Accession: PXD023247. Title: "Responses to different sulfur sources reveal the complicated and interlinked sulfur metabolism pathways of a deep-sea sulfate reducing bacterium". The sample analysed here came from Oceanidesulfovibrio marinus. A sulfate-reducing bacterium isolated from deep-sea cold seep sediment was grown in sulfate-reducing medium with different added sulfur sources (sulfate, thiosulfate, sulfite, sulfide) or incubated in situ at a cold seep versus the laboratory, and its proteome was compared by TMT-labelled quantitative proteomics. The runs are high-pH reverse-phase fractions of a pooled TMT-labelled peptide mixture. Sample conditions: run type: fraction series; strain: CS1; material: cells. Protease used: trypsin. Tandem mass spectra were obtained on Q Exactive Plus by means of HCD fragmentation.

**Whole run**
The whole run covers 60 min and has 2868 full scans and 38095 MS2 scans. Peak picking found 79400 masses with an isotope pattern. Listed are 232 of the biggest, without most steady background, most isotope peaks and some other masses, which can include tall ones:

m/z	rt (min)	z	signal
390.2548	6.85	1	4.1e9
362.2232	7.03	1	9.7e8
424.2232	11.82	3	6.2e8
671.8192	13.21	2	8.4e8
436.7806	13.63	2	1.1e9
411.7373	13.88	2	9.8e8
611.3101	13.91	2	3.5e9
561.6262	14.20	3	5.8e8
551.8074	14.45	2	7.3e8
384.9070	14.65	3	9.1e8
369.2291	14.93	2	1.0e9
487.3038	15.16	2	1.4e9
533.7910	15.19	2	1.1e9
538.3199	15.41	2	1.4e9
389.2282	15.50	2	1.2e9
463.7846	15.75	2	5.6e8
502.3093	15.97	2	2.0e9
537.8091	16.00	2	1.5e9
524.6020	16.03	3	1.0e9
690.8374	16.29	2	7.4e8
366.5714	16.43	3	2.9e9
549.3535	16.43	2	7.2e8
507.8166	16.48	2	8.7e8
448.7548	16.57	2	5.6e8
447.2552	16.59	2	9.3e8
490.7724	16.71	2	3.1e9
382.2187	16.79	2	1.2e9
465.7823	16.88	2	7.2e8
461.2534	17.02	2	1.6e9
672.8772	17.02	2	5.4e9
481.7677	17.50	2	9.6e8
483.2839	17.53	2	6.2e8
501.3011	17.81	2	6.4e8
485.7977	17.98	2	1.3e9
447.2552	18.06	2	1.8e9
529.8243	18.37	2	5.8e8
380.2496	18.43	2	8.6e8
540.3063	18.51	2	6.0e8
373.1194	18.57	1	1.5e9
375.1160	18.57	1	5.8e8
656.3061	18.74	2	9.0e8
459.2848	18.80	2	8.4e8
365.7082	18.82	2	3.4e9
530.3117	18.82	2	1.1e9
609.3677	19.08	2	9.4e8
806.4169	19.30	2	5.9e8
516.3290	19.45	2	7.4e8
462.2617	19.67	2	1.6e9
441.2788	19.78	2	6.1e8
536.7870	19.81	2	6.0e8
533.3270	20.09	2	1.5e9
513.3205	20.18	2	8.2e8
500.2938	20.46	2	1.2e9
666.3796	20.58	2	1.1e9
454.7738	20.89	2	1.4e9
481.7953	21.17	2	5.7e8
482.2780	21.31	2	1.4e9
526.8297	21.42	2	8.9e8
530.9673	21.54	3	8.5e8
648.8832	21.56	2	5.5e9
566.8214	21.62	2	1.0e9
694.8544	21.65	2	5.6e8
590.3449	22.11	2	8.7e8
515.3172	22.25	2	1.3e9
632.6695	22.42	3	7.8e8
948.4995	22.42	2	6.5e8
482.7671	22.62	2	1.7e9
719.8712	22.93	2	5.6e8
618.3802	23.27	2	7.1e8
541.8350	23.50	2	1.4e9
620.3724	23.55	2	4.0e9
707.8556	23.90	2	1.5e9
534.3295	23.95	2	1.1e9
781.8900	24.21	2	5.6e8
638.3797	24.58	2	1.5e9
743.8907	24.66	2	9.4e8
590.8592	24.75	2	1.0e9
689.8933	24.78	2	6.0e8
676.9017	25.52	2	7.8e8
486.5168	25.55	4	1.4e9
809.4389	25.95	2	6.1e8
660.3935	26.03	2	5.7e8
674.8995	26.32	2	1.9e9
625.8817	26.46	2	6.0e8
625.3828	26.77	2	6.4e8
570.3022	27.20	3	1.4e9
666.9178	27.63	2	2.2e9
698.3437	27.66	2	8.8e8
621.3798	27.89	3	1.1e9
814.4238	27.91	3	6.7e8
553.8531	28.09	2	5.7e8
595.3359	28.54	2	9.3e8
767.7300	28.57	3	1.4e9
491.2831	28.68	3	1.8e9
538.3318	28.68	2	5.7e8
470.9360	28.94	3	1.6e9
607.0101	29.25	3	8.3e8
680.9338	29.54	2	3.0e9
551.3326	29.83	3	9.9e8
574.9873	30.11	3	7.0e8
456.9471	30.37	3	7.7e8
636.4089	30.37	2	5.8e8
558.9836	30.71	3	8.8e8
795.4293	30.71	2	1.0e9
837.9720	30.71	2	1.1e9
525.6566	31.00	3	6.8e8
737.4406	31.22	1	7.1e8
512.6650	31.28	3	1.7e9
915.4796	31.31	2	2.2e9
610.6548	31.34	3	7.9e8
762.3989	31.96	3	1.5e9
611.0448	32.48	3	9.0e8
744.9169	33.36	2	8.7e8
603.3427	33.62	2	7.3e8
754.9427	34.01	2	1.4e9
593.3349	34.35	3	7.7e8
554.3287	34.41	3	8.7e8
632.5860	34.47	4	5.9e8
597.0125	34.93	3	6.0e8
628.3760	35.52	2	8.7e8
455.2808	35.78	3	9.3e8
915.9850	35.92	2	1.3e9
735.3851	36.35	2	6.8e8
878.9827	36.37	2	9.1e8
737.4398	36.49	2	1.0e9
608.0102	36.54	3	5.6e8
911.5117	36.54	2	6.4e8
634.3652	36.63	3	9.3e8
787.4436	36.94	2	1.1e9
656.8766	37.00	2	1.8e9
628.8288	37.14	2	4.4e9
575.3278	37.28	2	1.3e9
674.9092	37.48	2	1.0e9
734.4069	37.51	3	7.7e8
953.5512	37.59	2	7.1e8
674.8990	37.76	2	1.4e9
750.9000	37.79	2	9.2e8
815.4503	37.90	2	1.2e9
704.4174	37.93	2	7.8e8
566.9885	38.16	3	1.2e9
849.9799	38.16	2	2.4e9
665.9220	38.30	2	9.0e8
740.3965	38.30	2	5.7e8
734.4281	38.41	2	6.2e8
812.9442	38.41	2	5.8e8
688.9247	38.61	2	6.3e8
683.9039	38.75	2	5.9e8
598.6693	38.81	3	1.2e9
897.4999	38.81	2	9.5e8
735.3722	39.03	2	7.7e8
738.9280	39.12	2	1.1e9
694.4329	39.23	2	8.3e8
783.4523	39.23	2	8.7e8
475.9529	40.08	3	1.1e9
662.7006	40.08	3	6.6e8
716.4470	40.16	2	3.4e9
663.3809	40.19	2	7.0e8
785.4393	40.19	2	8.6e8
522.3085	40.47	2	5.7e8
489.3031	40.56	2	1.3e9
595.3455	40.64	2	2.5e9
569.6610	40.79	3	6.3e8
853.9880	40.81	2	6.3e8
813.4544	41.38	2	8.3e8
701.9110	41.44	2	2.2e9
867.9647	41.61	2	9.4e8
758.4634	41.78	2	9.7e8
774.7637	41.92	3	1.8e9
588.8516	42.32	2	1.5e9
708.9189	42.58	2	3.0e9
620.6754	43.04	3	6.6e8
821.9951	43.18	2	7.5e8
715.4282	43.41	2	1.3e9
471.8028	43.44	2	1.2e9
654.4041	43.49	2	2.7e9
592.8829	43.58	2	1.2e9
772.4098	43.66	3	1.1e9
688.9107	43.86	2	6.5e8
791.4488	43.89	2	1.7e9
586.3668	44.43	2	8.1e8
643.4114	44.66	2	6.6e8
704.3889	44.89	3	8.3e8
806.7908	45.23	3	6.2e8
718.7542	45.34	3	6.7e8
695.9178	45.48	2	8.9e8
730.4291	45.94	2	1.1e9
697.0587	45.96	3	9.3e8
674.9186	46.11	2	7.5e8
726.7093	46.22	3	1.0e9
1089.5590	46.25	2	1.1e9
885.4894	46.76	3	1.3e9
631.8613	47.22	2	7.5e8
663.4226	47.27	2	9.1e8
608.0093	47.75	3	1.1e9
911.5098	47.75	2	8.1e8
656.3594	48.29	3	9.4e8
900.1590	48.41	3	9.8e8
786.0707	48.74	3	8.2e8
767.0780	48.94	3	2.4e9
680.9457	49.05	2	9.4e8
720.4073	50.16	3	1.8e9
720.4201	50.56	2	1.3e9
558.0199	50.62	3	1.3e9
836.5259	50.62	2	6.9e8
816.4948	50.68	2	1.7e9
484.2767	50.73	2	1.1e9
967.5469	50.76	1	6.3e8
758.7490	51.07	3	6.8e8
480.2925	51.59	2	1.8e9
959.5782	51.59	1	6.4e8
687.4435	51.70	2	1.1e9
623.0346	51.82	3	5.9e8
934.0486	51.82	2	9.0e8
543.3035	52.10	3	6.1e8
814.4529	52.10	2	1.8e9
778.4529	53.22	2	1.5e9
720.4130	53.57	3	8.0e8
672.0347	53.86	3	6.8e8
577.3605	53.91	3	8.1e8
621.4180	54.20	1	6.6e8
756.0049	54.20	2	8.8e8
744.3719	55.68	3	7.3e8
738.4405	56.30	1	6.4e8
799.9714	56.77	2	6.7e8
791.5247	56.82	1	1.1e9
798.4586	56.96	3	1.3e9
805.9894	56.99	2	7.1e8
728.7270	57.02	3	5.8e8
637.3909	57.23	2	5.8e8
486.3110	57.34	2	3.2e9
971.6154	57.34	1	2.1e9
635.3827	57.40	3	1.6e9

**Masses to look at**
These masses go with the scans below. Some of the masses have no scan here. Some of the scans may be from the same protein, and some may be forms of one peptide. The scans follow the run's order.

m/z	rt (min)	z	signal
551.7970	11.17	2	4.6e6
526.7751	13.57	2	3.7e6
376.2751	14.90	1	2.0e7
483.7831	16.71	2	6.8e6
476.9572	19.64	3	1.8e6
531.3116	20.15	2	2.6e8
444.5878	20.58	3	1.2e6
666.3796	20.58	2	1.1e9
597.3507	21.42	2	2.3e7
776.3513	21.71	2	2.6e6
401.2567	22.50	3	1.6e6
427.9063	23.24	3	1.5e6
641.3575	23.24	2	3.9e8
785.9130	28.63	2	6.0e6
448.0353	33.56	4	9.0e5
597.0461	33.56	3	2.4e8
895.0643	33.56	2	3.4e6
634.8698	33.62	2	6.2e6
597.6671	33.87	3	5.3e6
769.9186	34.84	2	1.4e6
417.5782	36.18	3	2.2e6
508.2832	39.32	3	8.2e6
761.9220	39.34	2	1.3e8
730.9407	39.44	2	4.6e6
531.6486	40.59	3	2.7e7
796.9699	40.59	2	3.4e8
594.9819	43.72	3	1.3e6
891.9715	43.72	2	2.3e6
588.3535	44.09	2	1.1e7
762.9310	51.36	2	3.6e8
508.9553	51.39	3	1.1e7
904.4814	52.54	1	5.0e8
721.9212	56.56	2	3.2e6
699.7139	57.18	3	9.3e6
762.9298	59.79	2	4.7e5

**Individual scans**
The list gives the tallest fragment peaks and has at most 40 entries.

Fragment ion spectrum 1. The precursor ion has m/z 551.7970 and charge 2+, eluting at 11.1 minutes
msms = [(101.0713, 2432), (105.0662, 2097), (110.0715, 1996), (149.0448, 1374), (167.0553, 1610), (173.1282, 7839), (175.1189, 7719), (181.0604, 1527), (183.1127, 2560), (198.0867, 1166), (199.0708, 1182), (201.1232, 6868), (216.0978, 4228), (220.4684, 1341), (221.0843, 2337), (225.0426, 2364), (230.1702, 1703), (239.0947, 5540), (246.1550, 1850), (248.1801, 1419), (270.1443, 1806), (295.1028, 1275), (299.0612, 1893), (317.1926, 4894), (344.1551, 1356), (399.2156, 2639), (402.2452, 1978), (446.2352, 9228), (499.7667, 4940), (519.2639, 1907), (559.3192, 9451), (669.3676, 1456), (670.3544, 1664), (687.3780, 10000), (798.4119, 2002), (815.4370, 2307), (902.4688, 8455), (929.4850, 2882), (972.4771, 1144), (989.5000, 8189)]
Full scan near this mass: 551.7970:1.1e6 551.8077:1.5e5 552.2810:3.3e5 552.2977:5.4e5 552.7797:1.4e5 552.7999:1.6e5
Top candidate: ISSQQIEAAR
Estimated probability: 0.99
From: Large ribosomal subunit protein uL16 (rplP, A0A6P1ZD95)
Fragment ions: 687.3780 y6 | 559.3192 y5 | 446.2352 y4 | 902.4688 y8 | 989.5000 y9 | 173.1282 a2 | 175.1189 y1 | 201.1232 b2 | 317.1926 y3 | 216.0978 internal-SQ | 399.2156 y7-H2O++ | 183.1127 b2-H2O | 101.0713 imm(Q) | 815.4370 y7 | 798.4119 y7-NH3 | 246.1550 y2 | 270.1443 b3-H2O | 670.3544 y6-NH3 | 669.3676 y6-H2O | 344.1551 internal-SQQ | 198.0867 internal-SQ-H2O | 972.4771 y9-NH3

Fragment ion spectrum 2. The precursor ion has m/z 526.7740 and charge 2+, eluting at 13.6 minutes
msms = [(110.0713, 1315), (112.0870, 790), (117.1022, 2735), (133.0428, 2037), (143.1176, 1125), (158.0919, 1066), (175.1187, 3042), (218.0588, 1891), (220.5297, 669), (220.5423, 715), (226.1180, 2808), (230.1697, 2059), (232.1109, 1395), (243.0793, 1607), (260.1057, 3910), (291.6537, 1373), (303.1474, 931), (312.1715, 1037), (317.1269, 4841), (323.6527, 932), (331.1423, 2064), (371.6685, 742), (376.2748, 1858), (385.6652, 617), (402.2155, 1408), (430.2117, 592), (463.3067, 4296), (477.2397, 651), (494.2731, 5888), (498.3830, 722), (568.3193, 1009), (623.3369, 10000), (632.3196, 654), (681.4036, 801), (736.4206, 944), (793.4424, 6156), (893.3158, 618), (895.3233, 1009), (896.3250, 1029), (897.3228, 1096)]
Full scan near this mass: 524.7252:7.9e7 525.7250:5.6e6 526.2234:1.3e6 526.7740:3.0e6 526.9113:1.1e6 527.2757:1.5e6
Top candidate: VC[Carbamidomethyl]GIC[Carbamidomethyl]SK[TMT6plex]
Estimated probability: 0.99
From: NADH-quinone oxidoreductase subunit D (DQK91_08940, A0A6P1ZI24)
Fragment ions: 623.3369 y3 | 793.4424 y5 | 317.1269 b3 | 463.3067 y2 | 260.1057 b2 | 331.1423 internal-C[Carbamidomethyl]GI | 230.1697 whole tag | 133.0428 imm(C(cam)) | 218.0588 internal-C[Carbamidomethyl]G | 376.2748 y1 | 402.2155 a4 | 232.1109 a2 | 736.4206 y4 | 477.2397 y6++ | 430.2117 b4

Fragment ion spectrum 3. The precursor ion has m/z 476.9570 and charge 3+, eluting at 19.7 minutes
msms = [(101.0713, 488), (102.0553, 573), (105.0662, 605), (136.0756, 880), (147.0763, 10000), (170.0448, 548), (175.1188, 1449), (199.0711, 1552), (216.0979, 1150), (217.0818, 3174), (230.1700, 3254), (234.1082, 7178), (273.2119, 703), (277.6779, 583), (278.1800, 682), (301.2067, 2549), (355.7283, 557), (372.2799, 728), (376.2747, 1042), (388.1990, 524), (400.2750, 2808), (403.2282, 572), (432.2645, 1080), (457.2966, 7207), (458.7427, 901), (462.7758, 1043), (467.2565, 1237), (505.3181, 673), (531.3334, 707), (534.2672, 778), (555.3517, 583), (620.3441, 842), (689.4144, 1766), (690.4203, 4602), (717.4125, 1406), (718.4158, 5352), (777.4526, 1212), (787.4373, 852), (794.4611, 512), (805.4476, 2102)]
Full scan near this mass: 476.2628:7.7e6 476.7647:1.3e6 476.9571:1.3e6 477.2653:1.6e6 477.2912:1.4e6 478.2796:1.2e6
Top candidate: [TMT6plex]-RGGLPVDEK[TMT6plex]
Estimated probability: 0.90
From: Type VI secretion system ATPase TssH (clpV, A0A6P1ZHG3)
Fragment ions: 230.1700 whole tag | 462.7758 b7++ | 376.2747 y1 | 620.3441 y3 | 505.3181 y2 | 102.0553 imm(E) | 355.7283 b5++

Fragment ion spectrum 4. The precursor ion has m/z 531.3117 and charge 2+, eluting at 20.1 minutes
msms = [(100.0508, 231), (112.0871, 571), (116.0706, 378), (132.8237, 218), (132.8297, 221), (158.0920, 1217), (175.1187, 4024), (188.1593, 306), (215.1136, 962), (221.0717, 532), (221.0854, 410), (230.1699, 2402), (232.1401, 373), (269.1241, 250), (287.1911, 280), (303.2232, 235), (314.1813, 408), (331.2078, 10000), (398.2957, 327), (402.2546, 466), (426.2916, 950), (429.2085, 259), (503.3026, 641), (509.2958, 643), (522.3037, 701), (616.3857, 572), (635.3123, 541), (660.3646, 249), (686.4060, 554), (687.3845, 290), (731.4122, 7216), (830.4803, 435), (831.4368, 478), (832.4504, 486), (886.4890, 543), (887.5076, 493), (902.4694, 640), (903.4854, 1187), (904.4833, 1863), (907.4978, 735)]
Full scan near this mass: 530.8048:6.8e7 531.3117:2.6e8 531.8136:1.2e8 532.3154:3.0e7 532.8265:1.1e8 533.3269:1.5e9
Top candidate: [TMT6plex]-TATLDVGR
Estimated probability: 0.98
From: Exopolyphosphatase (DQK91_06970, A0A6P1ZKI2)
Fragment ions: 331.2078 y3 | 731.4122 b5 | 175.1187 y1 | 230.1699 whole tag | 158.0920 y1-NH3 | 215.1136 y2-NH3 | 522.3037 p-H2O++ | 503.3026 b3 | 616.3857 b4 | 112.0871 imm(R-NH3) | 887.5076 b7 | 402.2546 b2 | 830.4803 b6 | 314.1813 y3-NH3 | 232.1401 y2 | 429.2085 y4-NH3 | 660.3646 y6 | 303.2232 a1

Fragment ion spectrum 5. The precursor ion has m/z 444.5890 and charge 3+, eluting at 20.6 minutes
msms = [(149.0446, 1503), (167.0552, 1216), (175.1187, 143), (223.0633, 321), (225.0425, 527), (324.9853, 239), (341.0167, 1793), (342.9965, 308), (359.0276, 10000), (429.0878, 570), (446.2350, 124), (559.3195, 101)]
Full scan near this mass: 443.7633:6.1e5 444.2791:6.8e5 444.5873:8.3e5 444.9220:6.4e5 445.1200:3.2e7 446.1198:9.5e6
Relative to scan 1, the neutral mass is about 229.17 Da heavier. Recurring here: that scan's y1, y4 and y5.
Top candidate: [TMT6plex]-ISSQQIEAAR
Estimated probability: 0.90
From: Large ribosomal subunit protein uL16 (rplP, A0A6P1ZD95)
Fragment ions: 175.1187 y1 | 446.2350 y4 | 559.3195 y5

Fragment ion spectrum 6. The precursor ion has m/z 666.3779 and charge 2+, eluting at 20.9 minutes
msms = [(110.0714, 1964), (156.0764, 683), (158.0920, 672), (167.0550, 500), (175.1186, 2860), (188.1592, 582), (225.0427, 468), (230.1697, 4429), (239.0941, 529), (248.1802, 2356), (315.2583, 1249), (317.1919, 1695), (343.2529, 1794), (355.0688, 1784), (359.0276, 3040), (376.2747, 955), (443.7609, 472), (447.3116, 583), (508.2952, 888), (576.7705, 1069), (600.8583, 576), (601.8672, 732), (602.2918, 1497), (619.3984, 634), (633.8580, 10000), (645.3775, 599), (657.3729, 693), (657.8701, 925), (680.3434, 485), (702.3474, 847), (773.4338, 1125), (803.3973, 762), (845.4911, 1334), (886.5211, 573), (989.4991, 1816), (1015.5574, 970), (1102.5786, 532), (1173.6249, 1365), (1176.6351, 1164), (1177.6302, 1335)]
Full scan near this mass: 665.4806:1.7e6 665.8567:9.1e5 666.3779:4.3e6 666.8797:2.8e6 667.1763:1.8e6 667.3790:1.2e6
Against scan 1, the neutral mass is about 229.16 Da heavier. Shared peaks include that scan's y1, y3 and y9.
Top candidate: [TMT6plex]-ISSQQIEAAR
Estimated probability: 0.99
From: Large ribosomal subunit protein uL16 (rplP, A0A6P1ZD95)
Fragment ions: 230.1697 whole tag | 175.1186 y1 | 989.4991 y9 | 343.2529 b1 | 317.1919 y3 | 315.2583 a1 | 773.4338 b5 | 1015.5574 b7 | 657.8701 p-NH3++ | 657.3729 p-H2O++ | 158.0920 y1-NH3 | 645.3775 b4 | 886.5211 b6

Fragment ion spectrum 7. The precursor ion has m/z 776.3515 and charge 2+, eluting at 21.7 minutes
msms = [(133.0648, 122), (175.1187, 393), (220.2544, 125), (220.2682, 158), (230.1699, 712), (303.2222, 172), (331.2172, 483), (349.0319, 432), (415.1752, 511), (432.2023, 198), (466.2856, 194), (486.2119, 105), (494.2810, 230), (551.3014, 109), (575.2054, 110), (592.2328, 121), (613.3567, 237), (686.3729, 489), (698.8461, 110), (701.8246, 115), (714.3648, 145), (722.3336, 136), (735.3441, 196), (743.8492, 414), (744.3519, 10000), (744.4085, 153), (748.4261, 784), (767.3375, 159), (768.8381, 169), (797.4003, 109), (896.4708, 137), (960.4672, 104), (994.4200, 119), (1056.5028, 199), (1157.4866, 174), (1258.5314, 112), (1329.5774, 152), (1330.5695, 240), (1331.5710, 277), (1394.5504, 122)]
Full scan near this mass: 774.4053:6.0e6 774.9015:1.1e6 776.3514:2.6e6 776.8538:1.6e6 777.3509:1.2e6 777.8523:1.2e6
Top candidate: [TMT6plex]-TYGYM[Oxidation]VC[Carbamidomethyl]PC[Carbamidomethyl]R
Estimated probability: 0.99
From: ferredoxin:thioredoxin reductase (E8L03_06545, A0ABX6NL08)
Fragment ions: 744.3519 p-CH4SO++ | 230.1699 whole tag | 415.1752 y3-NH3 | 686.3729 a4 | 331.2172 b1 | 175.1187 y1 | 494.2810 b2 | 1056.5028 b7-CH4SO | 432.2023 y3 | 466.2856 a2 | 1157.4866 y9-CH4SO | 303.2222 a1 | 767.3375 p-H2O++ | 714.3648 b4 | 896.4708 b6-CH4SO | 592.2328 y4 | 994.4200 y8-CH4SO | 575.2054 y4-NH3 | 797.4003 b5-CH4SO | 551.3014 b3 | 960.4672 b6

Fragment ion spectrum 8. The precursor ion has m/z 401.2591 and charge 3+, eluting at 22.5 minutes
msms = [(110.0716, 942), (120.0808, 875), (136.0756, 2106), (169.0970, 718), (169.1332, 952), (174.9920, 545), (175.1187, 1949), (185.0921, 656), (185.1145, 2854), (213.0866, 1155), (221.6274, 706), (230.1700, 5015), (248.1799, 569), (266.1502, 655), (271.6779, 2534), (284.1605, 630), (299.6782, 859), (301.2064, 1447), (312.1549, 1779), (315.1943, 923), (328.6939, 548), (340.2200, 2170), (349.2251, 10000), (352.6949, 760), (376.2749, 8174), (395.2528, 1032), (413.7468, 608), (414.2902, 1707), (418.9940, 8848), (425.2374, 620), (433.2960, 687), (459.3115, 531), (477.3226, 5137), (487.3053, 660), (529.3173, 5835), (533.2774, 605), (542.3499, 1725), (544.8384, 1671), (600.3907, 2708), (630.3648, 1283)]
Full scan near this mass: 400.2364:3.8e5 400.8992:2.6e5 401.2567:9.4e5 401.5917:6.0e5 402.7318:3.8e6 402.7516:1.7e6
Top candidate: none found

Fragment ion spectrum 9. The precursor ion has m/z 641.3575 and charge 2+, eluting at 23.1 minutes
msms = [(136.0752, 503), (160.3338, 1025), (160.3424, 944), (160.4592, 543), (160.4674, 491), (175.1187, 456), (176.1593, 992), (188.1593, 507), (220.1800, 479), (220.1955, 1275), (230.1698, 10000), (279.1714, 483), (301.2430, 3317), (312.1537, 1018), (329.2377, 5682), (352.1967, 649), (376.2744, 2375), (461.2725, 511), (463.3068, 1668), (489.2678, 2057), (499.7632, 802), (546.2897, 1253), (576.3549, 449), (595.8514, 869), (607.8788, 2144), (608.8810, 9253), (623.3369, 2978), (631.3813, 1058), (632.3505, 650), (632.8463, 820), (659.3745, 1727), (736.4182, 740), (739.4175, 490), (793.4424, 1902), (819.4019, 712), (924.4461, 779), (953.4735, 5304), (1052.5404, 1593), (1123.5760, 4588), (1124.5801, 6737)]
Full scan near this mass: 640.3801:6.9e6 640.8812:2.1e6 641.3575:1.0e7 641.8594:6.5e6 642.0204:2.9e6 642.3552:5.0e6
Relative to scan 2, this peptide measures about 229.17 Da heavier. Recurring here: that scan's y1, y2, y3, y4 and y5. Moved by the same mass: that scan's b2 to 489.2678, b3 to 546.2897, b4 to 659.3745.
Top candidate: [TMT6plex]-VC[Carbamidomethyl]GIC[Carbamidomethyl]SK[TMT6plex]
Estimated probability: 0.99
From: NADH-quinone oxidoreductase subunit D (DQK91_08940, A0A6P1ZI24)
Fragment ions: 230.1698 whole tag | 329.2377 b1 | 953.4735 y6 | 301.2430 a1 | 623.3369 y3 | 376.2744 y1 | 489.2678 b2 | 793.4424 y5 | 659.3745 b4 | 463.3068 y2 | 546.2897 b3 | 631.3813 a4 | 632.8463 p-NH3++ | 736.4182 y4 | 819.4019 b5 | 632.3505 p-H2O++ | 461.2725 a2

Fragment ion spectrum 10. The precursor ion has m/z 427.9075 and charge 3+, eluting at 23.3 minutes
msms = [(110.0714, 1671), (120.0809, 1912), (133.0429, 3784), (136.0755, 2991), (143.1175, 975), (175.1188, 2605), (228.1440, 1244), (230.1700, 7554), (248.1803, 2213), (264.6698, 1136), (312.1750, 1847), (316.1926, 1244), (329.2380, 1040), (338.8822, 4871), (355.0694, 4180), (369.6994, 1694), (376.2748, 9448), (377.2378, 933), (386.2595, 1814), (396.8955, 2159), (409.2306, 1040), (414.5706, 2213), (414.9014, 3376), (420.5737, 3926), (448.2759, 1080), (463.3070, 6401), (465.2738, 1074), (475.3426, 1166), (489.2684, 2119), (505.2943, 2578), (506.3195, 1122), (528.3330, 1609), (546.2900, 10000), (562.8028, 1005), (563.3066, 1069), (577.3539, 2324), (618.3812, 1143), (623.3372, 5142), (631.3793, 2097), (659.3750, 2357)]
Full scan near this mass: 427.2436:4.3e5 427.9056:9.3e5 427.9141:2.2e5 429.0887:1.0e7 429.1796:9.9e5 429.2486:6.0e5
Same neutral mass as scan 9, at another charge and at about the same time. The peaks in common include that scan's b1, b2, b3, b4, y1, y2 and y3.
Top candidate: [TMT6plex]-VC[Carbamidomethyl]GIC[Carbamidomethyl]SK[TMT6plex]
Estimated probability: 0.99
From: NADH-quinone oxidoreductase subunit D (DQK91_08940, A0A6P1ZI24)
Fragment ions: 546.2900 b3 | 376.2748 y1 | 230.1700 whole tag | 463.3070 y2 | 623.3372 y3 | 133.0429 imm(C(cam)) | 659.3750 b4 | 489.2684 b2 | 631.3793 a4 | 312.1750 y3++ | 329.2380 b1

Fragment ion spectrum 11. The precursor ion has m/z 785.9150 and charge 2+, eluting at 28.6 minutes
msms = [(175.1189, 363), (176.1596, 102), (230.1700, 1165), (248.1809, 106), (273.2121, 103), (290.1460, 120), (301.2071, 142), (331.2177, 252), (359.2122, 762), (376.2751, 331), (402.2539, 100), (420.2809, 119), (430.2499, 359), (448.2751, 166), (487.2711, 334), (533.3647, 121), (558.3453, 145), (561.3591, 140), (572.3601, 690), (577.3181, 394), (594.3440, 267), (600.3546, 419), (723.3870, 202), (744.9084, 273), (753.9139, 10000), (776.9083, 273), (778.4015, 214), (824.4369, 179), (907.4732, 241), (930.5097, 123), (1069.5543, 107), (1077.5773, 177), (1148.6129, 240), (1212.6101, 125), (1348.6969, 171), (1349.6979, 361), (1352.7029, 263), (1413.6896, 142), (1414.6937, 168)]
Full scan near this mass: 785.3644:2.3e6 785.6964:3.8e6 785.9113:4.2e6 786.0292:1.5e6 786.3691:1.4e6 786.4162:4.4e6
Top candidate: [TMT6plex]-EAGIM[Oxidation]TEW[Dioxidation]K[TMT6plex]
Estimated probability: 0.90
From: Exopolyphosphatase (DQK91_06970, A0A6P1ZKI2)
Fragment ions: 753.9139 p-CH4SO++ | 230.1700 whole tag | 359.2122 b1 | 572.3601 a4 | 600.3546 b4 | 577.3181 y2-NH3 | 430.2499 b2 | 487.2711 b3 | 376.2751 y1 | 776.9083 p-H2O++ | 594.3440 y2 | 331.2177 a1 | 907.4732 y5-CH4SO | 1148.6129 y8-CH4SO | 723.3870 y3 | 824.4369 y4 | 1077.5773 y7-CH4SO | 1212.6101 y8 | 402.2539 a2

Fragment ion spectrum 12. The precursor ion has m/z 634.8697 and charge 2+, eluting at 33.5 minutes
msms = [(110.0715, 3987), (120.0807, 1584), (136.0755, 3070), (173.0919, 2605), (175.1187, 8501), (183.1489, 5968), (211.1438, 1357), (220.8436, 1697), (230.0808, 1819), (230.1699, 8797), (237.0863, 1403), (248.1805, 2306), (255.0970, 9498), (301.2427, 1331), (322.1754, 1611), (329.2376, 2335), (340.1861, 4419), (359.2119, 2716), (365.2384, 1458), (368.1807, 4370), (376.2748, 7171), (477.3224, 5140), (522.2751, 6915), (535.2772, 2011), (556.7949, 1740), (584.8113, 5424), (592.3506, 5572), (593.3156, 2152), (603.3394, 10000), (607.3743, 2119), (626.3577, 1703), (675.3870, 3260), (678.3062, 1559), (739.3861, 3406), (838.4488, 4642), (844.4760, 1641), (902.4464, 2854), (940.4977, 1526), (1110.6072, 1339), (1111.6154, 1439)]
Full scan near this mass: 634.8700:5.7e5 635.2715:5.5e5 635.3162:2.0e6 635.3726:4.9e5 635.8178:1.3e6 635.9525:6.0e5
Top candidate: [TMT6plex]-VIWSELHR
Estimated probability: 0.90
From: NADH-quinone oxidoreductase subunit D (DQK91_08940, A0A6P1ZI24)
Fragment ions: 230.1699 whole tag | 175.1187 y1 | 110.0715 imm(H) | 329.2376 b1 | 626.3577 p-NH3++ | 844.4760 b5 | 940.4977 y7 | 301.2427 a1

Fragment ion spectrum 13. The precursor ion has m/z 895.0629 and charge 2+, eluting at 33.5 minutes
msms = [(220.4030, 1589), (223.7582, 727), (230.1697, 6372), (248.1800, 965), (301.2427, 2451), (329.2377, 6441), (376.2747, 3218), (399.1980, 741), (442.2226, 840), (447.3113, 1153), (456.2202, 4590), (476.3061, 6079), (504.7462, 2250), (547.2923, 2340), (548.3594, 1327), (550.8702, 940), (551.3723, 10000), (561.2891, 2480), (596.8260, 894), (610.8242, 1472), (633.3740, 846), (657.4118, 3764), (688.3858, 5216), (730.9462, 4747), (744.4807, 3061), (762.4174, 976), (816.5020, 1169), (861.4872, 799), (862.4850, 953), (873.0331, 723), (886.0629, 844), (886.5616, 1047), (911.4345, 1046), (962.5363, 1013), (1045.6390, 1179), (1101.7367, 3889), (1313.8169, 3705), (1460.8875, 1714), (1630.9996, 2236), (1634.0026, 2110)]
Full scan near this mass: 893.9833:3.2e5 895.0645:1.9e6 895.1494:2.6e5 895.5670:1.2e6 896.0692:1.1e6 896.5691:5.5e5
Top candidate: [TMT6plex]-VFPDK[TMT6plex]PVTAK[TMT6plex]
Estimated probability: 0.99
From: Large ribosomal subunit protein uL16 (rplP, A0A6P1ZD95)
Fragment ions: 551.3723 y6++ | 329.2377 b1 | 230.1697 whole tag | 476.3061 b2 | 688.3858 b4 | 730.9462 y9++ | 1101.7367 y6 | 657.4118 y8++ | 1313.8169 y8 | 376.2747 y1 | 744.4807 y5 | 301.2427 a1 | 1460.8875 y9 | 548.3594 y3 | 1045.6390 b5 | 447.3113 y2 | 886.5616 p-H2O++ isotope | 886.0629 p-H2O++

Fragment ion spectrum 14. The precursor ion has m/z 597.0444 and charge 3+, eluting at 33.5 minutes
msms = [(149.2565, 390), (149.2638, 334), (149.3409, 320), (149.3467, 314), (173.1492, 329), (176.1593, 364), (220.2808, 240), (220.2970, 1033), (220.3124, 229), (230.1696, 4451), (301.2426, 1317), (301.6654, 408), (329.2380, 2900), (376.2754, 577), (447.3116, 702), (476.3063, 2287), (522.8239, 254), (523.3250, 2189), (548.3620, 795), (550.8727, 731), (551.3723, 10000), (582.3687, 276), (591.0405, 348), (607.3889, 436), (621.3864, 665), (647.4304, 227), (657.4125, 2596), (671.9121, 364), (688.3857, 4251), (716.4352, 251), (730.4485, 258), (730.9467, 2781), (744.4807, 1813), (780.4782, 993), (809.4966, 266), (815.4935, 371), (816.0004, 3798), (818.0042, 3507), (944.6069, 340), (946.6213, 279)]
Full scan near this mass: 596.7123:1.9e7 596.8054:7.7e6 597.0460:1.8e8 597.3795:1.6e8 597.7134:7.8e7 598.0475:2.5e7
The same neutral mass as scan 13, at another charge and at about the same time. Recurring here: that scan's b4, y1, y2, y3, y5, y6++, y8++ and y9++.
Top candidate: [TMT6plex]-VFPDK[TMT6plex]PVTAK[TMT6plex]
Estimated probability: 0.99
From: Large ribosomal subunit protein uL16 (rplP, A0A6P1ZD95)
Fragment ions: 551.3723 y6++ | 230.1696 whole tag | 688.3857 b4 | 329.2380 b1 | 730.9467 y9++ | 657.4125 y8++ | 476.3063 b2 | 523.3250 b5++ | 744.4807 y5 | 301.2426 a1 | 548.3620 y3 | 447.3116 y2 | 621.3864 b7++ | 376.2754 y1 | 671.9121 b8++ | 591.0405 p-H2O+++ | 647.4304 y4

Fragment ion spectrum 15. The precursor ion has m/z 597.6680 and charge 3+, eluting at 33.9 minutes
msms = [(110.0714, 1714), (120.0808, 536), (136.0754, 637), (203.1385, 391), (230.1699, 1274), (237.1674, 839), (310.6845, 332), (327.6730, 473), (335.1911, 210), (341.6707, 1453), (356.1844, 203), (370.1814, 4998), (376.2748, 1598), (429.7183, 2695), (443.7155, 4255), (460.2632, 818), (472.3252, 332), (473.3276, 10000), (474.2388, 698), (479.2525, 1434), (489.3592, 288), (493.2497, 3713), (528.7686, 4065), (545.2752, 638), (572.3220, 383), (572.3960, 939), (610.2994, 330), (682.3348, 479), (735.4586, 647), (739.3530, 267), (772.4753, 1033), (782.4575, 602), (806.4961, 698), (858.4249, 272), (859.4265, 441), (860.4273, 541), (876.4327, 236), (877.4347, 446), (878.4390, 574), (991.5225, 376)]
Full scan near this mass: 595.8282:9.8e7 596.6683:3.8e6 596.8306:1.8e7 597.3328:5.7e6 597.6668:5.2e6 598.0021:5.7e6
Top candidate: [TMT6plex]-EDAHGFVAYVPK[TMT6plex]
Estimated probability: 0.99
From: Outer-membrane lipoprotein LolB (E8L03_04860, A0ABX6NCH3)
Fragment ions: 473.3276 y2 | 370.1814 b5++ | 443.7155 b6++ | 528.7686 b8++ | 493.2497 b7++ | 110.0714 imm(H) | 376.2748 y1 | 341.6707 b4++ | 230.1699 whole tag | 572.3960 y3 | 237.1674 y2++ | 474.2388 b2 | 806.4961 y5 | 735.4586 y4 | 545.2752 b3 | 136.0754 imm(Y) | 120.0808 imm(F) | 682.3348 b4 | 610.2994 b9++ | 739.3530 b5

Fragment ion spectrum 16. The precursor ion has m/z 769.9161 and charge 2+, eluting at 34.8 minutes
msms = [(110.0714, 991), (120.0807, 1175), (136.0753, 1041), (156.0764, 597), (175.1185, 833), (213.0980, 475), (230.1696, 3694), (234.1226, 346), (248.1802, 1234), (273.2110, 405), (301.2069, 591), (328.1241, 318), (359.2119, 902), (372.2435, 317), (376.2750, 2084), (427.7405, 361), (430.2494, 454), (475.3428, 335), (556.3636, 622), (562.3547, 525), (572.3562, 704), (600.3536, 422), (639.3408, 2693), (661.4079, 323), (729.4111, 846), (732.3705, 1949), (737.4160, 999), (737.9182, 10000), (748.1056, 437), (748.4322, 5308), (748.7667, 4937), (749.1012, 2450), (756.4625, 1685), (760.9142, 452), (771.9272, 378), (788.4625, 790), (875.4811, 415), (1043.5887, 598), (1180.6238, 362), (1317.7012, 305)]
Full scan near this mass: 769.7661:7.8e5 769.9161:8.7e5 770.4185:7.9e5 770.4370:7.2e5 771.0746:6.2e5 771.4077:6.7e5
Against scan 11, this peptide measures about 32.00 Da lighter. Shared peaks include that scan's b1, b2, b4 and y1. Moved by the same mass: scan 11's y2 to 562.3547, y8 to 1180.6238.
Top candidate: [TMT6plex]-EAGIM[Oxidation]TEWK[TMT6plex]
Estimated probability: 0.90
From: Exopolyphosphatase (DQK91_06970, A0A6P1ZKI2)
Fragment ions: 737.9182 p-CH4SO++ | 230.1696 whole tag | 376.2750 y1 | 359.2119 b1 | 572.3562 a4 | 562.3547 y2 | 430.2494 b2 | 760.9142 p-H2O++ | 600.3536 b4 | 875.4811 y5-CH4SO | 1180.6238 y8

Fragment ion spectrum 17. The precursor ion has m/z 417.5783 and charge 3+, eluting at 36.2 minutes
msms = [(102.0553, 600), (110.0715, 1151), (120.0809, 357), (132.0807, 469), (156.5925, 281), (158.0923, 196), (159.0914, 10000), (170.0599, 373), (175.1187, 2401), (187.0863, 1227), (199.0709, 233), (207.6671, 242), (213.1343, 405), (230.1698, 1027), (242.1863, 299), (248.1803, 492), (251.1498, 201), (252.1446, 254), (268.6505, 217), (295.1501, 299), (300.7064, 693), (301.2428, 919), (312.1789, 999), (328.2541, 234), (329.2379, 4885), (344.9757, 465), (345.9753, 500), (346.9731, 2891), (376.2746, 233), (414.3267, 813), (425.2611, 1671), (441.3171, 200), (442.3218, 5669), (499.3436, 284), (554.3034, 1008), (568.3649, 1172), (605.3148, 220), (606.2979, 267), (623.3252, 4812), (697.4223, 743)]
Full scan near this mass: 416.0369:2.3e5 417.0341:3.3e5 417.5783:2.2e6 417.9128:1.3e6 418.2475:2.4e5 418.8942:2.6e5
Top candidate: [TMT6plex]-VIWS[Dehydrated]ELHR
Estimated probability: 0.80
Next best: [TMT6plex]-VIWSE[Dehydrated]LHR 0.10
From: NADH-quinone oxidoreductase subunit D (DQK91_08940, A0A6P1ZI24)
Fragment ions for the first candidate: 159.0914 imm(W) | 442.3218 b2 | 329.2379 b1 | 623.3252 y5 | 175.1187 y1 | 425.2611 y3 | 110.0715 imm(H) | 230.1698 whole tag | 554.3034 y4 | 312.1789 y2 | 301.2428 a1 | 414.3267 a2 | 697.4223 b4 | 102.0553 imm(E) | 213.1343 y3++ | 295.1501 y2-NH3 | 156.5925 y2++ | 606.2979 y5-NH3 | 199.0709 internal-S[Dehydrated]E | 605.3148 y5-H2O | 268.6505 y4-H2O++ | 251.1498 internal-LH | 158.0923 y1-NH3

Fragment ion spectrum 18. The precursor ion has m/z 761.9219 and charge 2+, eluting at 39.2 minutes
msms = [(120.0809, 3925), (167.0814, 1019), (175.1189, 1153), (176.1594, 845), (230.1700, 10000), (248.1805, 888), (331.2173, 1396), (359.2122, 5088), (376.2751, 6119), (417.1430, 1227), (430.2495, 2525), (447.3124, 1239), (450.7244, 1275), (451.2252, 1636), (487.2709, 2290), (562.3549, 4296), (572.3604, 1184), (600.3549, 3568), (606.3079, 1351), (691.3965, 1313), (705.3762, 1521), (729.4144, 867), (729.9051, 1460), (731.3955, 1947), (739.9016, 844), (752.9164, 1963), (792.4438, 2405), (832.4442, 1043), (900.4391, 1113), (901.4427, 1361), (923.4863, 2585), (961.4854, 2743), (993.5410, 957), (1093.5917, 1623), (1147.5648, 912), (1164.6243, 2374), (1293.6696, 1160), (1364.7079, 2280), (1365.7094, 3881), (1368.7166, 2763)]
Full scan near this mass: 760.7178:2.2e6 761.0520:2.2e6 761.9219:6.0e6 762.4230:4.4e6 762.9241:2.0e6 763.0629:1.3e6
Relative to scan 16, this peptide measures about 15.99 Da lighter. Recurring here: scan 16's b1, b2, b4, y1 and y2. Shifted by that mass: scan 16's y8 to 1164.6243.
Top candidate: [TMT6plex]-EAGIMTEWK[TMT6plex]
Estimated probability: 0.99
From: Exopolyphosphatase (DQK91_06970, A0A6P1ZKI2)
Fragment ions: 230.1700 whole tag | 376.2751 y1 | 359.2122 b1 | 562.3549 y2 | 600.3549 b4 | 961.4854 b7 | 923.4863 y5 | 430.2495 b2 | 792.4438 y4 | 1164.6243 y8 | 487.2709 b3 | 752.9164 p-H2O++ | 731.3955 b5 | 1093.5917 y7 | 331.2173 a1 | 691.3965 y3 | 572.3604 a4 | 832.4442 b6 | 1147.5648 b8

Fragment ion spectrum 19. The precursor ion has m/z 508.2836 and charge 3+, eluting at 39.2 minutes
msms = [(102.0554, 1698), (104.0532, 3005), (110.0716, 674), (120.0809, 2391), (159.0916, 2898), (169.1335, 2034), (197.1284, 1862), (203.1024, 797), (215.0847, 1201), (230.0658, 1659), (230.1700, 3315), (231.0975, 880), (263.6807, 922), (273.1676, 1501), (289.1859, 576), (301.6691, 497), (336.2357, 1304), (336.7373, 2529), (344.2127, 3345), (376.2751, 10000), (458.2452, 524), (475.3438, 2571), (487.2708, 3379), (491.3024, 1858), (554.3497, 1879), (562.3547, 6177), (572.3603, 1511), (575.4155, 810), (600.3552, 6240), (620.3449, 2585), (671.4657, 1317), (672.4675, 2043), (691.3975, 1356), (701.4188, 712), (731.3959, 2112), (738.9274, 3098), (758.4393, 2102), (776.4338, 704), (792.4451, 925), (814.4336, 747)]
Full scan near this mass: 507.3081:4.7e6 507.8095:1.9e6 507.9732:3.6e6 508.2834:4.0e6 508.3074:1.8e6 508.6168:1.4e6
Same neutral mass as scan 18, at another charge and at about the same time. The peaks in common include that scan's b3, b4, b5, y1, y2, y3 and y4.
Top candidate: [TMT6plex]-EAGIMTEWK[TMT6plex]
Estimated probability: 0.99
From: Exopolyphosphatase (DQK91_06970, A0A6P1ZKI2)
Fragment ions: 376.2751 y1 | 600.3552 b4 | 562.3547 y2 | 487.2708 b3 | 230.1700 whole tag | 104.0532 imm(M) | 159.0916 imm(W) | 731.3959 b5 | 102.0554 imm(E) | 572.3603 a4 | 273.1676 y2-NH3++ | 691.3975 y3 | 792.4451 y4 | 231.0975 internal-TE | 203.1024 internal-TE-CO | 814.4336 b6-H2O

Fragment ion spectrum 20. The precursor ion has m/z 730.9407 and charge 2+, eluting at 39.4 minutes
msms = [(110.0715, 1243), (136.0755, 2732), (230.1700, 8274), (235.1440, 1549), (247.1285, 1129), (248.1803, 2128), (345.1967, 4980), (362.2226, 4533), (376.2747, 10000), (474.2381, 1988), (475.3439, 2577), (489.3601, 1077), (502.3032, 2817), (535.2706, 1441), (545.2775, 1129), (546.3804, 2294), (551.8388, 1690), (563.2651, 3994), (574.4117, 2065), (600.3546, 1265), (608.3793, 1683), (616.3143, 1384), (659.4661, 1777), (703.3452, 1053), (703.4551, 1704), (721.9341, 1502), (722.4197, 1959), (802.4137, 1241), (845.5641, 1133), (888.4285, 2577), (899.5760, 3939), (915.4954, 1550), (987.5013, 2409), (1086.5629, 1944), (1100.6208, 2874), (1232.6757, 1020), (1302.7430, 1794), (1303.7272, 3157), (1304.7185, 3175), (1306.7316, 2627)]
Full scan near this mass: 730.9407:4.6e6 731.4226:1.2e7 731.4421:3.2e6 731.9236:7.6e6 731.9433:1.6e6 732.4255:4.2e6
Top candidate: [TMT6plex]-DEAASVLGLK[TMT6plex]
Estimated probability: 0.99
From: Type VI secretion system ATPase TssH (clpV, A0A6P1ZHG3)
Fragment ions: 376.2747 y1 | 230.1700 whole tag | 345.1967 b1 | 899.5760 y7-NH3 | 546.3804 y3 | 474.2381 b2 | 722.4197 p-NH3++ | 659.4661 y4 | 915.4954 b7 | 721.9341 p-H2O++ | 616.3143 b4 | 802.4137 b6 | 845.5641 y6 | 545.2775 b3 | 489.3601 y2 | 703.3452 b5

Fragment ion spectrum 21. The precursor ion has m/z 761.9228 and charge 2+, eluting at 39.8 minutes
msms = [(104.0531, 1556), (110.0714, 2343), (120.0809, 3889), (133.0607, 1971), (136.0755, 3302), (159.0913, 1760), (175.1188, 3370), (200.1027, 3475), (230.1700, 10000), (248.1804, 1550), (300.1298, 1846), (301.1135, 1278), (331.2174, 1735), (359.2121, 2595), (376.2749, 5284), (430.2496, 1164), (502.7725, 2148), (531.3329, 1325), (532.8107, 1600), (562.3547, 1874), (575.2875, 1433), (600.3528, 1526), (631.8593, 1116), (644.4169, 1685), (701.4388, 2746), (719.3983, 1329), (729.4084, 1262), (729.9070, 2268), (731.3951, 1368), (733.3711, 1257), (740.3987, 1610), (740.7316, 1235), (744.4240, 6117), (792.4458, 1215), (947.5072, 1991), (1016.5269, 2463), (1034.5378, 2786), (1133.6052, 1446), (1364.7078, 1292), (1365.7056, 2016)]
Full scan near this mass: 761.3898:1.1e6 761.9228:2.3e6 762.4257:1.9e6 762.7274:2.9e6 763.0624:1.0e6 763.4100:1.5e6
The same precursor as scan 18. The peaks in common include scan 18's b1, b2, b4, b5, y1, y2 and y4.
Top candidate: [TMT6plex]-EAGIMTEWK[TMT6plex]
Estimated probability: 0.99
From: Exopolyphosphatase (DQK91_06970, A0A6P1ZKI2)
Fragment ions: 230.1700 whole tag | 376.2749 y1 | 359.2121 b1 | 562.3547 y2 | 159.0913 imm(W) | 331.2174 a1 | 104.0531 imm(M) | 600.3528 b4 | 731.3951 b5 | 792.4458 y4 | 430.2496 b2

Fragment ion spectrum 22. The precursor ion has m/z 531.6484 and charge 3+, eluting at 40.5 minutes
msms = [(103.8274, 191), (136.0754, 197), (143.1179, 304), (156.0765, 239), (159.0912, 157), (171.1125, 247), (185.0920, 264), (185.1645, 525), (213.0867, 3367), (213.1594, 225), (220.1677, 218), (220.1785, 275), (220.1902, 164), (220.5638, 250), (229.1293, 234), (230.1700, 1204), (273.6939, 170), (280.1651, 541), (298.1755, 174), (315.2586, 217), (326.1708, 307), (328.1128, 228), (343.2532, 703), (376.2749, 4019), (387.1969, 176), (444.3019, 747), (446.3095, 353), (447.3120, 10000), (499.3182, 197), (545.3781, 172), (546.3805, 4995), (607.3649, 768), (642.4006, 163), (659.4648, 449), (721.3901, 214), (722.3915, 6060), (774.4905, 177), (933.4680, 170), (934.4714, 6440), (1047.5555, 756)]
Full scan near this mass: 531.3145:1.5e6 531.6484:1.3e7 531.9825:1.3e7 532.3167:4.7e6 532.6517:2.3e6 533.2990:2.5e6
Top candidate: [TMT6plex]-LTYDPDIVAK[TMT6plex]
Estimated probability: 0.99
From: Uncharacterized protein (E8L03_01090, A0ABX6NBP9)
Fragment ions: 447.3120 y2 | 934.4714 b6 | 722.3915 b4 | 546.3805 y3 | 376.2749 y1 | 213.0867 internal-DP | 230.1700 whole tag | 607.3649 b3 | 1047.5555 b7 | 444.3019 b2 | 343.2532 b1 | 185.1645 internal-IV-CO | 659.4648 y4 | 326.1708 internal-PDI | 143.1179 internal-VA-CO | 185.0920 internal-DP-CO | 171.1125 internal-VA | 328.1128 internal-DPD | 213.1594 internal-IV | 315.2586 a1 | 136.0754 imm(Y) | 774.4905 y5 | 273.6939 y3++

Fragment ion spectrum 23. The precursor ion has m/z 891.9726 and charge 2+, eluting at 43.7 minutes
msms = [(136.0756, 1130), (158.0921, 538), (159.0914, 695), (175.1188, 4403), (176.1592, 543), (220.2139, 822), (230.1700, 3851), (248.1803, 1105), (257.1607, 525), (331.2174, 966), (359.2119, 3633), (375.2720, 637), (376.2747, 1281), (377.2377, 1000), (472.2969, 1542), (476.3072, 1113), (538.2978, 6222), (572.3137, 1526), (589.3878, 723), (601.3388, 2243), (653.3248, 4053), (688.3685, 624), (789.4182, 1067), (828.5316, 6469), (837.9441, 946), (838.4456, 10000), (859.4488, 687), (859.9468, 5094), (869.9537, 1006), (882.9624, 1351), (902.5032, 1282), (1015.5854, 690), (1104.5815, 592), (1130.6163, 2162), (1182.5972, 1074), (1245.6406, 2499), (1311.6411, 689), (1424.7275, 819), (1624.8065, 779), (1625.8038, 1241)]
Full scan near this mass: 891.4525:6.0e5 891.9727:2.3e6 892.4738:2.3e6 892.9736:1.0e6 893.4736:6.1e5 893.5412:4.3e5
Top candidate: [TMT6plex]-ELESTILDDYTVR
Estimated probability: 0.99
From: NADH-quinone oxidoreductase subunit D (DQK91_08940, A0A6P1ZI24)
Fragment ions: 538.2978 y4 | 175.1188 y1 | 653.3248 y5 | 230.1700 whole tag | 359.2119 b1 | 1245.6406 b9 | 601.3388 b3 | 1130.6163 b8 | 472.2969 b2 | 882.9624 p-H2O++ | 902.5032 b6 | 136.0756 imm(Y) | 1182.5972 y10 | 789.4182 b5 | 331.2174 a1 | 1424.7275 y12 | 1015.5854 b7 | 1311.6411 y11 | 688.3685 b4 | 158.0921 y1-NH3 | 257.1607 y2-NH3

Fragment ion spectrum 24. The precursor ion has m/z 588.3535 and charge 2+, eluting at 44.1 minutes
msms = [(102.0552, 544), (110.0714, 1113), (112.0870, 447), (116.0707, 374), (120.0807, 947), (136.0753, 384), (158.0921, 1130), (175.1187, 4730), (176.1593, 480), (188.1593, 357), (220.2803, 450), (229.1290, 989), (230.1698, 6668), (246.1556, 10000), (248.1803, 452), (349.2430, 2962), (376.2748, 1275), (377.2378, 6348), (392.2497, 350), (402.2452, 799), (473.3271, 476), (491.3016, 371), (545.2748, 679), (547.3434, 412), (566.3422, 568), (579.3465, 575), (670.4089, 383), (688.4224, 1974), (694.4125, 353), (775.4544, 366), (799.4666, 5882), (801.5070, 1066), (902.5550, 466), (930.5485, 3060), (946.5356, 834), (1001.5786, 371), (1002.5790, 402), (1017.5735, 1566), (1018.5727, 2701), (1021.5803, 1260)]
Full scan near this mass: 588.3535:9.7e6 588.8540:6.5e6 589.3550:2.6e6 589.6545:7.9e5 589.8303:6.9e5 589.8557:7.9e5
Top candidate: [TMT6plex]-FPLTLEAR
Estimated probability: 0.99
From: Methyltransferase type 11 (E8L03_18530, A0ABX6NME0)
Fragment ions: 246.1556 y2 | 230.1698 whole tag | 377.2378 b1 | 799.4666 y7 | 175.1187 y1 | 930.5485 b6 | 349.2430 a1 | 688.4224 b4 | 158.0921 y1-NH3 | 801.5070 b5 | 229.1290 y2-NH3 | 120.0807 imm(F) | 579.3465 p-H2O++ | 102.0552 imm(E) | 902.5550 a6 | 112.0870 imm(R-NH3) | 1002.5790 b7 isotope | 670.4089 b4-H2O | 1001.5786 b7

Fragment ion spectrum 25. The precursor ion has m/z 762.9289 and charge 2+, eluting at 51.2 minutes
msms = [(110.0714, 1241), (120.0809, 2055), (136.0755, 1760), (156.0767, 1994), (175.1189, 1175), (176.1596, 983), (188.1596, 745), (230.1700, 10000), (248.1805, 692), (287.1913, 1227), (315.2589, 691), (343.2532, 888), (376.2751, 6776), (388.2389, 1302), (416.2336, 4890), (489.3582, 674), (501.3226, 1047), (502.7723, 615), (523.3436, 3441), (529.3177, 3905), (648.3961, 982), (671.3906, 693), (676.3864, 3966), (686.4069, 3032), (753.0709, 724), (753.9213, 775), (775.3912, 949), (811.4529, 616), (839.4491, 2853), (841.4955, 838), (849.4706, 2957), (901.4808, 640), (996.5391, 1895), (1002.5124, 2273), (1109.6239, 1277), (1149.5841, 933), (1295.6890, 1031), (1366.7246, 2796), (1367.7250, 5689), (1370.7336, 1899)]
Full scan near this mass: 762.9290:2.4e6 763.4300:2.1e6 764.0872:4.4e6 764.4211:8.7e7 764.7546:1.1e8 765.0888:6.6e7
Top candidate: [TMT6plex]-GELFYYFK[TMT6plex]
Estimated probability: 0.99
From: NADH-quinone oxidoreductase subunit D (DQK91_08940, A0A6P1ZI24)
Fragment ions: 230.1700 whole tag | 376.2751 y1 | 416.2336 b2 | 676.3864 b4 | 529.3177 b3 | 523.3436 y2 | 686.4069 y3 | 849.4706 y4 | 839.4491 b5 | 1002.5124 b6 | 120.0809 imm(F) | 996.5391 y5 | 136.0755 imm(Y) | 388.2389 a2 | 1109.6239 y6 | 287.1913 b1 | 501.3226 a3 | 1149.5841 b7 | 753.9213 p-H2O++ | 811.4529 a5

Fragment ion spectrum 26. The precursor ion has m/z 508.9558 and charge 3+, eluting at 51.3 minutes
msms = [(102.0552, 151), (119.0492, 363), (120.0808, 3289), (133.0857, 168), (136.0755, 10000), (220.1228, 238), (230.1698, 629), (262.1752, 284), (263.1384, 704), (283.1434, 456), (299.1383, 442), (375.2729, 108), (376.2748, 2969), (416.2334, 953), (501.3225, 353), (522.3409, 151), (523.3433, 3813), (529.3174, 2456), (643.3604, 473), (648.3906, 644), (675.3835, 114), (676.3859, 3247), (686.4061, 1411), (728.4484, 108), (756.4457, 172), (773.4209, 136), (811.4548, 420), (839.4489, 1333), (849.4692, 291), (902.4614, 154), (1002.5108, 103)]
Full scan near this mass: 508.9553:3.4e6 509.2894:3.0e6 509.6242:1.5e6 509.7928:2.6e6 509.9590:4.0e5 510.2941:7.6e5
The same neutral mass as scan 25, at another charge and at about the same time. Recurring here: scan 25's b3, b4, b5, b6, y1, y2, y3 and y4.
Top candidate: [TMT6plex]-GELFYYFK[TMT6plex]
Estimated probability: 0.99
From: NADH-quinone oxidoreductase subunit D (DQK91_08940, A0A6P1ZI24)
Fragment ions: 136.0755 imm(Y) | 523.3433 y2 | 120.0808 imm(F) | 676.3859 b4 | 376.2748 y1 | 529.3174 b3 | 686.4061 y3 | 839.4489 b5 | 416.2334 b2 | 648.3906 a4 | 230.1698 whole tag | 811.4548 a5 | 501.3225 a3 | 849.4692 y4 | 262.1752 y2++ | 102.0552 imm(E) | 1002.5108 b6

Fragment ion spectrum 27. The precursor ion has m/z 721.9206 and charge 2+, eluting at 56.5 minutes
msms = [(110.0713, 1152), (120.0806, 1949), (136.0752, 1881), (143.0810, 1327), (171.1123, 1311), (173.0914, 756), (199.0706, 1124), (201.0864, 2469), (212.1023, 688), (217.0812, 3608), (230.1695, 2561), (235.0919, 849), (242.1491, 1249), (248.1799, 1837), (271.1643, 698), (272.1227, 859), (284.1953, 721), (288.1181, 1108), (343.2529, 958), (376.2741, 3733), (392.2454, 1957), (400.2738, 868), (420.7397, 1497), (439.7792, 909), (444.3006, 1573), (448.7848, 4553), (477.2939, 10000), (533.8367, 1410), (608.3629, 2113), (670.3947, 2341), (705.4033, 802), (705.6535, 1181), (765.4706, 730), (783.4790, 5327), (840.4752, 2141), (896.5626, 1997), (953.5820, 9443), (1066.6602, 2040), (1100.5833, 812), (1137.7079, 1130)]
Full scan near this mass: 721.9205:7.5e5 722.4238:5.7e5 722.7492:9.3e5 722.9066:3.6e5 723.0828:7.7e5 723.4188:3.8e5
Top candidate: [TMT6plex]-ITPELLGLAAES
Estimated probability: 0.99
From: phosphoglycerate mutase (2,3-diphosphoglycerate-dependent) (E8L03_11930, A0ABX6NG47)
Fragment ions: 953.5820 b7 | 783.4790 b5 | 217.0812 y2-H2O | 230.1695 whole tag | 670.3947 b4 | 1066.6602 b8 | 896.5626 b6 | 444.3006 b2 | 242.1491 internal-GLA | 1137.7079 b9 | 288.1181 y3-H2O | 343.2529 b1 | 272.1227 internal-AAE | 235.0919 y2 | 1100.5833 y11 | 765.4706 b5-H2O | 284.1953 internal-LLG

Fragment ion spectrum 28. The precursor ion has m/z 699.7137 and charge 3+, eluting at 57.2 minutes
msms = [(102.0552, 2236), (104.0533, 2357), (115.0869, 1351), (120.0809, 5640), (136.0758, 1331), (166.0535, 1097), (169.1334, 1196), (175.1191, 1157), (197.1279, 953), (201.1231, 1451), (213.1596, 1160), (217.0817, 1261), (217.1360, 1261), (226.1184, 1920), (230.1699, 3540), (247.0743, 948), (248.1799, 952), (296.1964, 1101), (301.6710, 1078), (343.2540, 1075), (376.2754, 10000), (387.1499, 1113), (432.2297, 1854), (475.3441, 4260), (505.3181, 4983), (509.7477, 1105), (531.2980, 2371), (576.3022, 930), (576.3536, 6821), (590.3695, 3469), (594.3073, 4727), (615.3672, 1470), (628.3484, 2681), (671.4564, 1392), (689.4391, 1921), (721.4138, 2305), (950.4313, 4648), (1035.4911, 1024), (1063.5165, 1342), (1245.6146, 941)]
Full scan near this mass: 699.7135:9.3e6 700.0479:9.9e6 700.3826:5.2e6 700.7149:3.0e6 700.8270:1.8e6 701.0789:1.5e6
Top candidate: [TMT6plex]-TM[Oxidation]DIDEILSLMDVK[TMT6plex]
Estimated probability: 0.90
From: Exopolyphosphatase (DQK91_06970, A0A6P1ZKI2)
Fragment ions: 376.2754 y1 | 950.4313 b6 | 475.3441 y2 | 230.1699 whole tag | 590.3695 y3 | 104.0533 imm(M) | 721.4138 y4 | 102.0552 imm(E) | 1063.5165 b7 | 1245.6146 b9-H2O

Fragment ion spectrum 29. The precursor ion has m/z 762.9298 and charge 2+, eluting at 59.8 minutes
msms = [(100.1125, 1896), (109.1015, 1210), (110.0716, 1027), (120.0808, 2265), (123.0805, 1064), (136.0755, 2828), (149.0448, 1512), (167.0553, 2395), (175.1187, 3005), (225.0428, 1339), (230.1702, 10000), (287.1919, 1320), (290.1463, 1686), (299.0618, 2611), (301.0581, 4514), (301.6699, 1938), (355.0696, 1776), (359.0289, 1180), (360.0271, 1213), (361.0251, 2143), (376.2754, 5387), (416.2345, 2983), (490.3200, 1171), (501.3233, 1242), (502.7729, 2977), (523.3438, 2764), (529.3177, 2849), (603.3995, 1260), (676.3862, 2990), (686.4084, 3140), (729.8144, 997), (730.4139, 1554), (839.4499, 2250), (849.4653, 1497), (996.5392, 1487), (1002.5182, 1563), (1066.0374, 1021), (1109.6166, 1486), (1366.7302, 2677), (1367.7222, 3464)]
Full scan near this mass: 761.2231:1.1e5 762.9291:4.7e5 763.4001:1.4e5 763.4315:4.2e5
The same neutral mass as scan 26, at another charge, but 9 min later. Shared peaks include that scan's b3, b4, b5, b6, y1, y2, y3 and y4.
Top candidate: [TMT6plex]-GELFYYFK[TMT6plex]
Estimated probability: 0.99
From: NADH-quinone oxidoreductase subunit D (DQK91_08940, A0A6P1ZI24)
Fragment ions: 230.1702 whole tag | 376.2754 y1 | 686.4084 y3 | 676.3862 b4 | 416.2345 b2 | 529.3177 b3 | 136.0755 imm(Y) | 523.3438 y2 | 120.0808 imm(F) | 839.4499 b5 | 1002.5182 b6 | 849.4653 y4 | 996.5392 y5 | 1109.6166 y6 | 287.1919 b1 | 501.3233 a3

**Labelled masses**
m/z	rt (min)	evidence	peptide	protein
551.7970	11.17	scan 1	ISSQQIEAAR	rplP
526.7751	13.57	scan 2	VC[Carbamidomethyl]GIC[Carbamidomethyl]SK[TMT6plex]	NADH-quinone oxidoreductase subunit D (A0A6P1ZI24)
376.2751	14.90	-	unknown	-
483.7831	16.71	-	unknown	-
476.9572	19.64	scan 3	[TMT6plex]-RGGLPVDEK[TMT6plex]	clpV
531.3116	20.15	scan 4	[TMT6plex]-TATLDVGR	Exopolyphosphatase (A0A6P1ZKI2)
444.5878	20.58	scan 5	[TMT6plex]-ISSQQIEAAR	rplP
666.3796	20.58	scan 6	[TMT6plex]-ISSQQIEAAR	rplP
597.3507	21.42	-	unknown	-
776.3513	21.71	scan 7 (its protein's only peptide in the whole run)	[TMT6plex]-TYGYM[Oxidation]VC[Carbamidomethyl]PC[Carbamidomethyl]R	ferredoxin:thioredoxin reductase (A0ABX6NL08) (rests on one peptide)
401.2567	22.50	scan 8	unknown	-
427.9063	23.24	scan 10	[TMT6plex]-VC[Carbamidomethyl]GIC[Carbamidomethyl]SK[TMT6plex]	NADH-quinone oxidoreductase subunit D (A0A6P1ZI24)
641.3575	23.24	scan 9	[TMT6plex]-VC[Carbamidomethyl]GIC[Carbamidomethyl]SK[TMT6plex]	NADH-quinone oxidoreductase subunit D (A0A6P1ZI24)
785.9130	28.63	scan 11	[TMT6plex]-EAGIM[Oxidation]TEW[Dioxidation]K[TMT6plex]	Exopolyphosphatase (A0A6P1ZKI2)
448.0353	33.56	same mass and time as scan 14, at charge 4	[TMT6plex]-VFPDK[TMT6plex]PVTAK[TMT6plex]	rplP
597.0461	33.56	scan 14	[TMT6plex]-VFPDK[TMT6plex]PVTAK[TMT6plex]	rplP
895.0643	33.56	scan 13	[TMT6plex]-VFPDK[TMT6plex]PVTAK[TMT6plex]	rplP
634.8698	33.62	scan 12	[TMT6plex]-VIWSELHR	NADH-quinone oxidoreductase subunit D (A0A6P1ZI24)
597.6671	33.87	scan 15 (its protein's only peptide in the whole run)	[TMT6plex]-EDAHGFVAYVPK[TMT6plex]	Outer-membrane lipoprotein LolB (A0ABX6NCH3) (rests on one peptide)
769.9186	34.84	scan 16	[TMT6plex]-EAGIM[Oxidation]TEWK[TMT6plex]	Exopolyphosphatase (A0A6P1ZKI2)
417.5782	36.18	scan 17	[TMT6plex]-VIWS[Dehydrated]ELHR (site uncertain)	NADH-quinone oxidoreductase subunit D (A0A6P1ZI24)
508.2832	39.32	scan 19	[TMT6plex]-EAGIMTEWK[TMT6plex]	Exopolyphosphatase (A0A6P1ZKI2)
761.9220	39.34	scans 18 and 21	[TMT6plex]-EAGIMTEWK[TMT6plex]	Exopolyphosphatase (A0A6P1ZKI2)
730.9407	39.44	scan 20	[TMT6plex]-DEAASVLGLK[TMT6plex]	clpV
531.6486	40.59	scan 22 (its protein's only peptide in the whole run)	[TMT6plex]-LTYDPDIVAK[TMT6plex]	Uncharacterized protein (A0ABX6NBP9) (rests on one peptide)
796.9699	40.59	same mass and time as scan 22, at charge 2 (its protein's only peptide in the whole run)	[TMT6plex]-LTYDPDIVAK[TMT6plex]	Uncharacterized protein (A0ABX6NBP9) (rests on one peptide)
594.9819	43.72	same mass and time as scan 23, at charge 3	[TMT6plex]-ELESTILDDYTVR	NADH-quinone oxidoreductase subunit D (A0A6P1ZI24)
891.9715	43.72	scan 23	[TMT6plex]-ELESTILDDYTVR	NADH-quinone oxidoreductase subunit D (A0A6P1ZI24)
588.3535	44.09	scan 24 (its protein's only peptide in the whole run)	[TMT6plex]-FPLTLEAR	Methyltransferase type 11 (A0ABX6NME0) (rests on one peptide)
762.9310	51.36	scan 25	[TMT6plex]-GELFYYFK[TMT6plex]	NADH-quinone oxidoreductase subunit D (A0A6P1ZI24)
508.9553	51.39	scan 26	[TMT6plex]-GELFYYFK[TMT6plex]	NADH-quinone oxidoreductase subunit D (A0A6P1ZI24)
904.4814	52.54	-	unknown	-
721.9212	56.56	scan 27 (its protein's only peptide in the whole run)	[TMT6plex]-ITPELLGLAAES	phosphoglycerate mutase (2,3-diphosphoglycerate-dependent) (A0ABX6NG47) (rests on one peptide)
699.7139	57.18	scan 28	[TMT6plex]-TM[Oxidation]DIDEILSLMDVK[TMT6plex]	Exopolyphosphatase (A0A6P1ZKI2)
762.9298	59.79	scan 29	[TMT6plex]-GELFYYFK[TMT6plex]	NADH-quinone oxidoreductase subunit D (A0A6P1ZI24)

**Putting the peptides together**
- Scans 1, 5, 6, 13 and 14: 2 peptides of Large ribosomal subunit protein uL16 (rplP, A0A6P1ZD95). These scans cover residues 42-51 and 68-77 of its 137 residues.
- Scans 2, 9, 10, 12, 17, 23, 25, 26 and 29: 4 peptides of NADH-quinone oxidoreductase subunit D (DQK91_08940, A0A6P1ZI24). These scans cover residues 63-69, 96-103, 181-193 and 300-307 of its 358 residues.
- Scans 3 and 20: 2 peptides of Type VI secretion system ATPase TssH (clpV, A0A6P1ZHG3). These scans cover residues 469-477 and 583-592 of its 929 residues.
- Scans 4, 11, 16, 18, 19, 21 and 28: 3 peptides of Exopolyphosphatase (DQK91_06970, A0A6P1ZKI2). These scans cover residues 20-28, 167-180 and 260-267 of its 306 residues.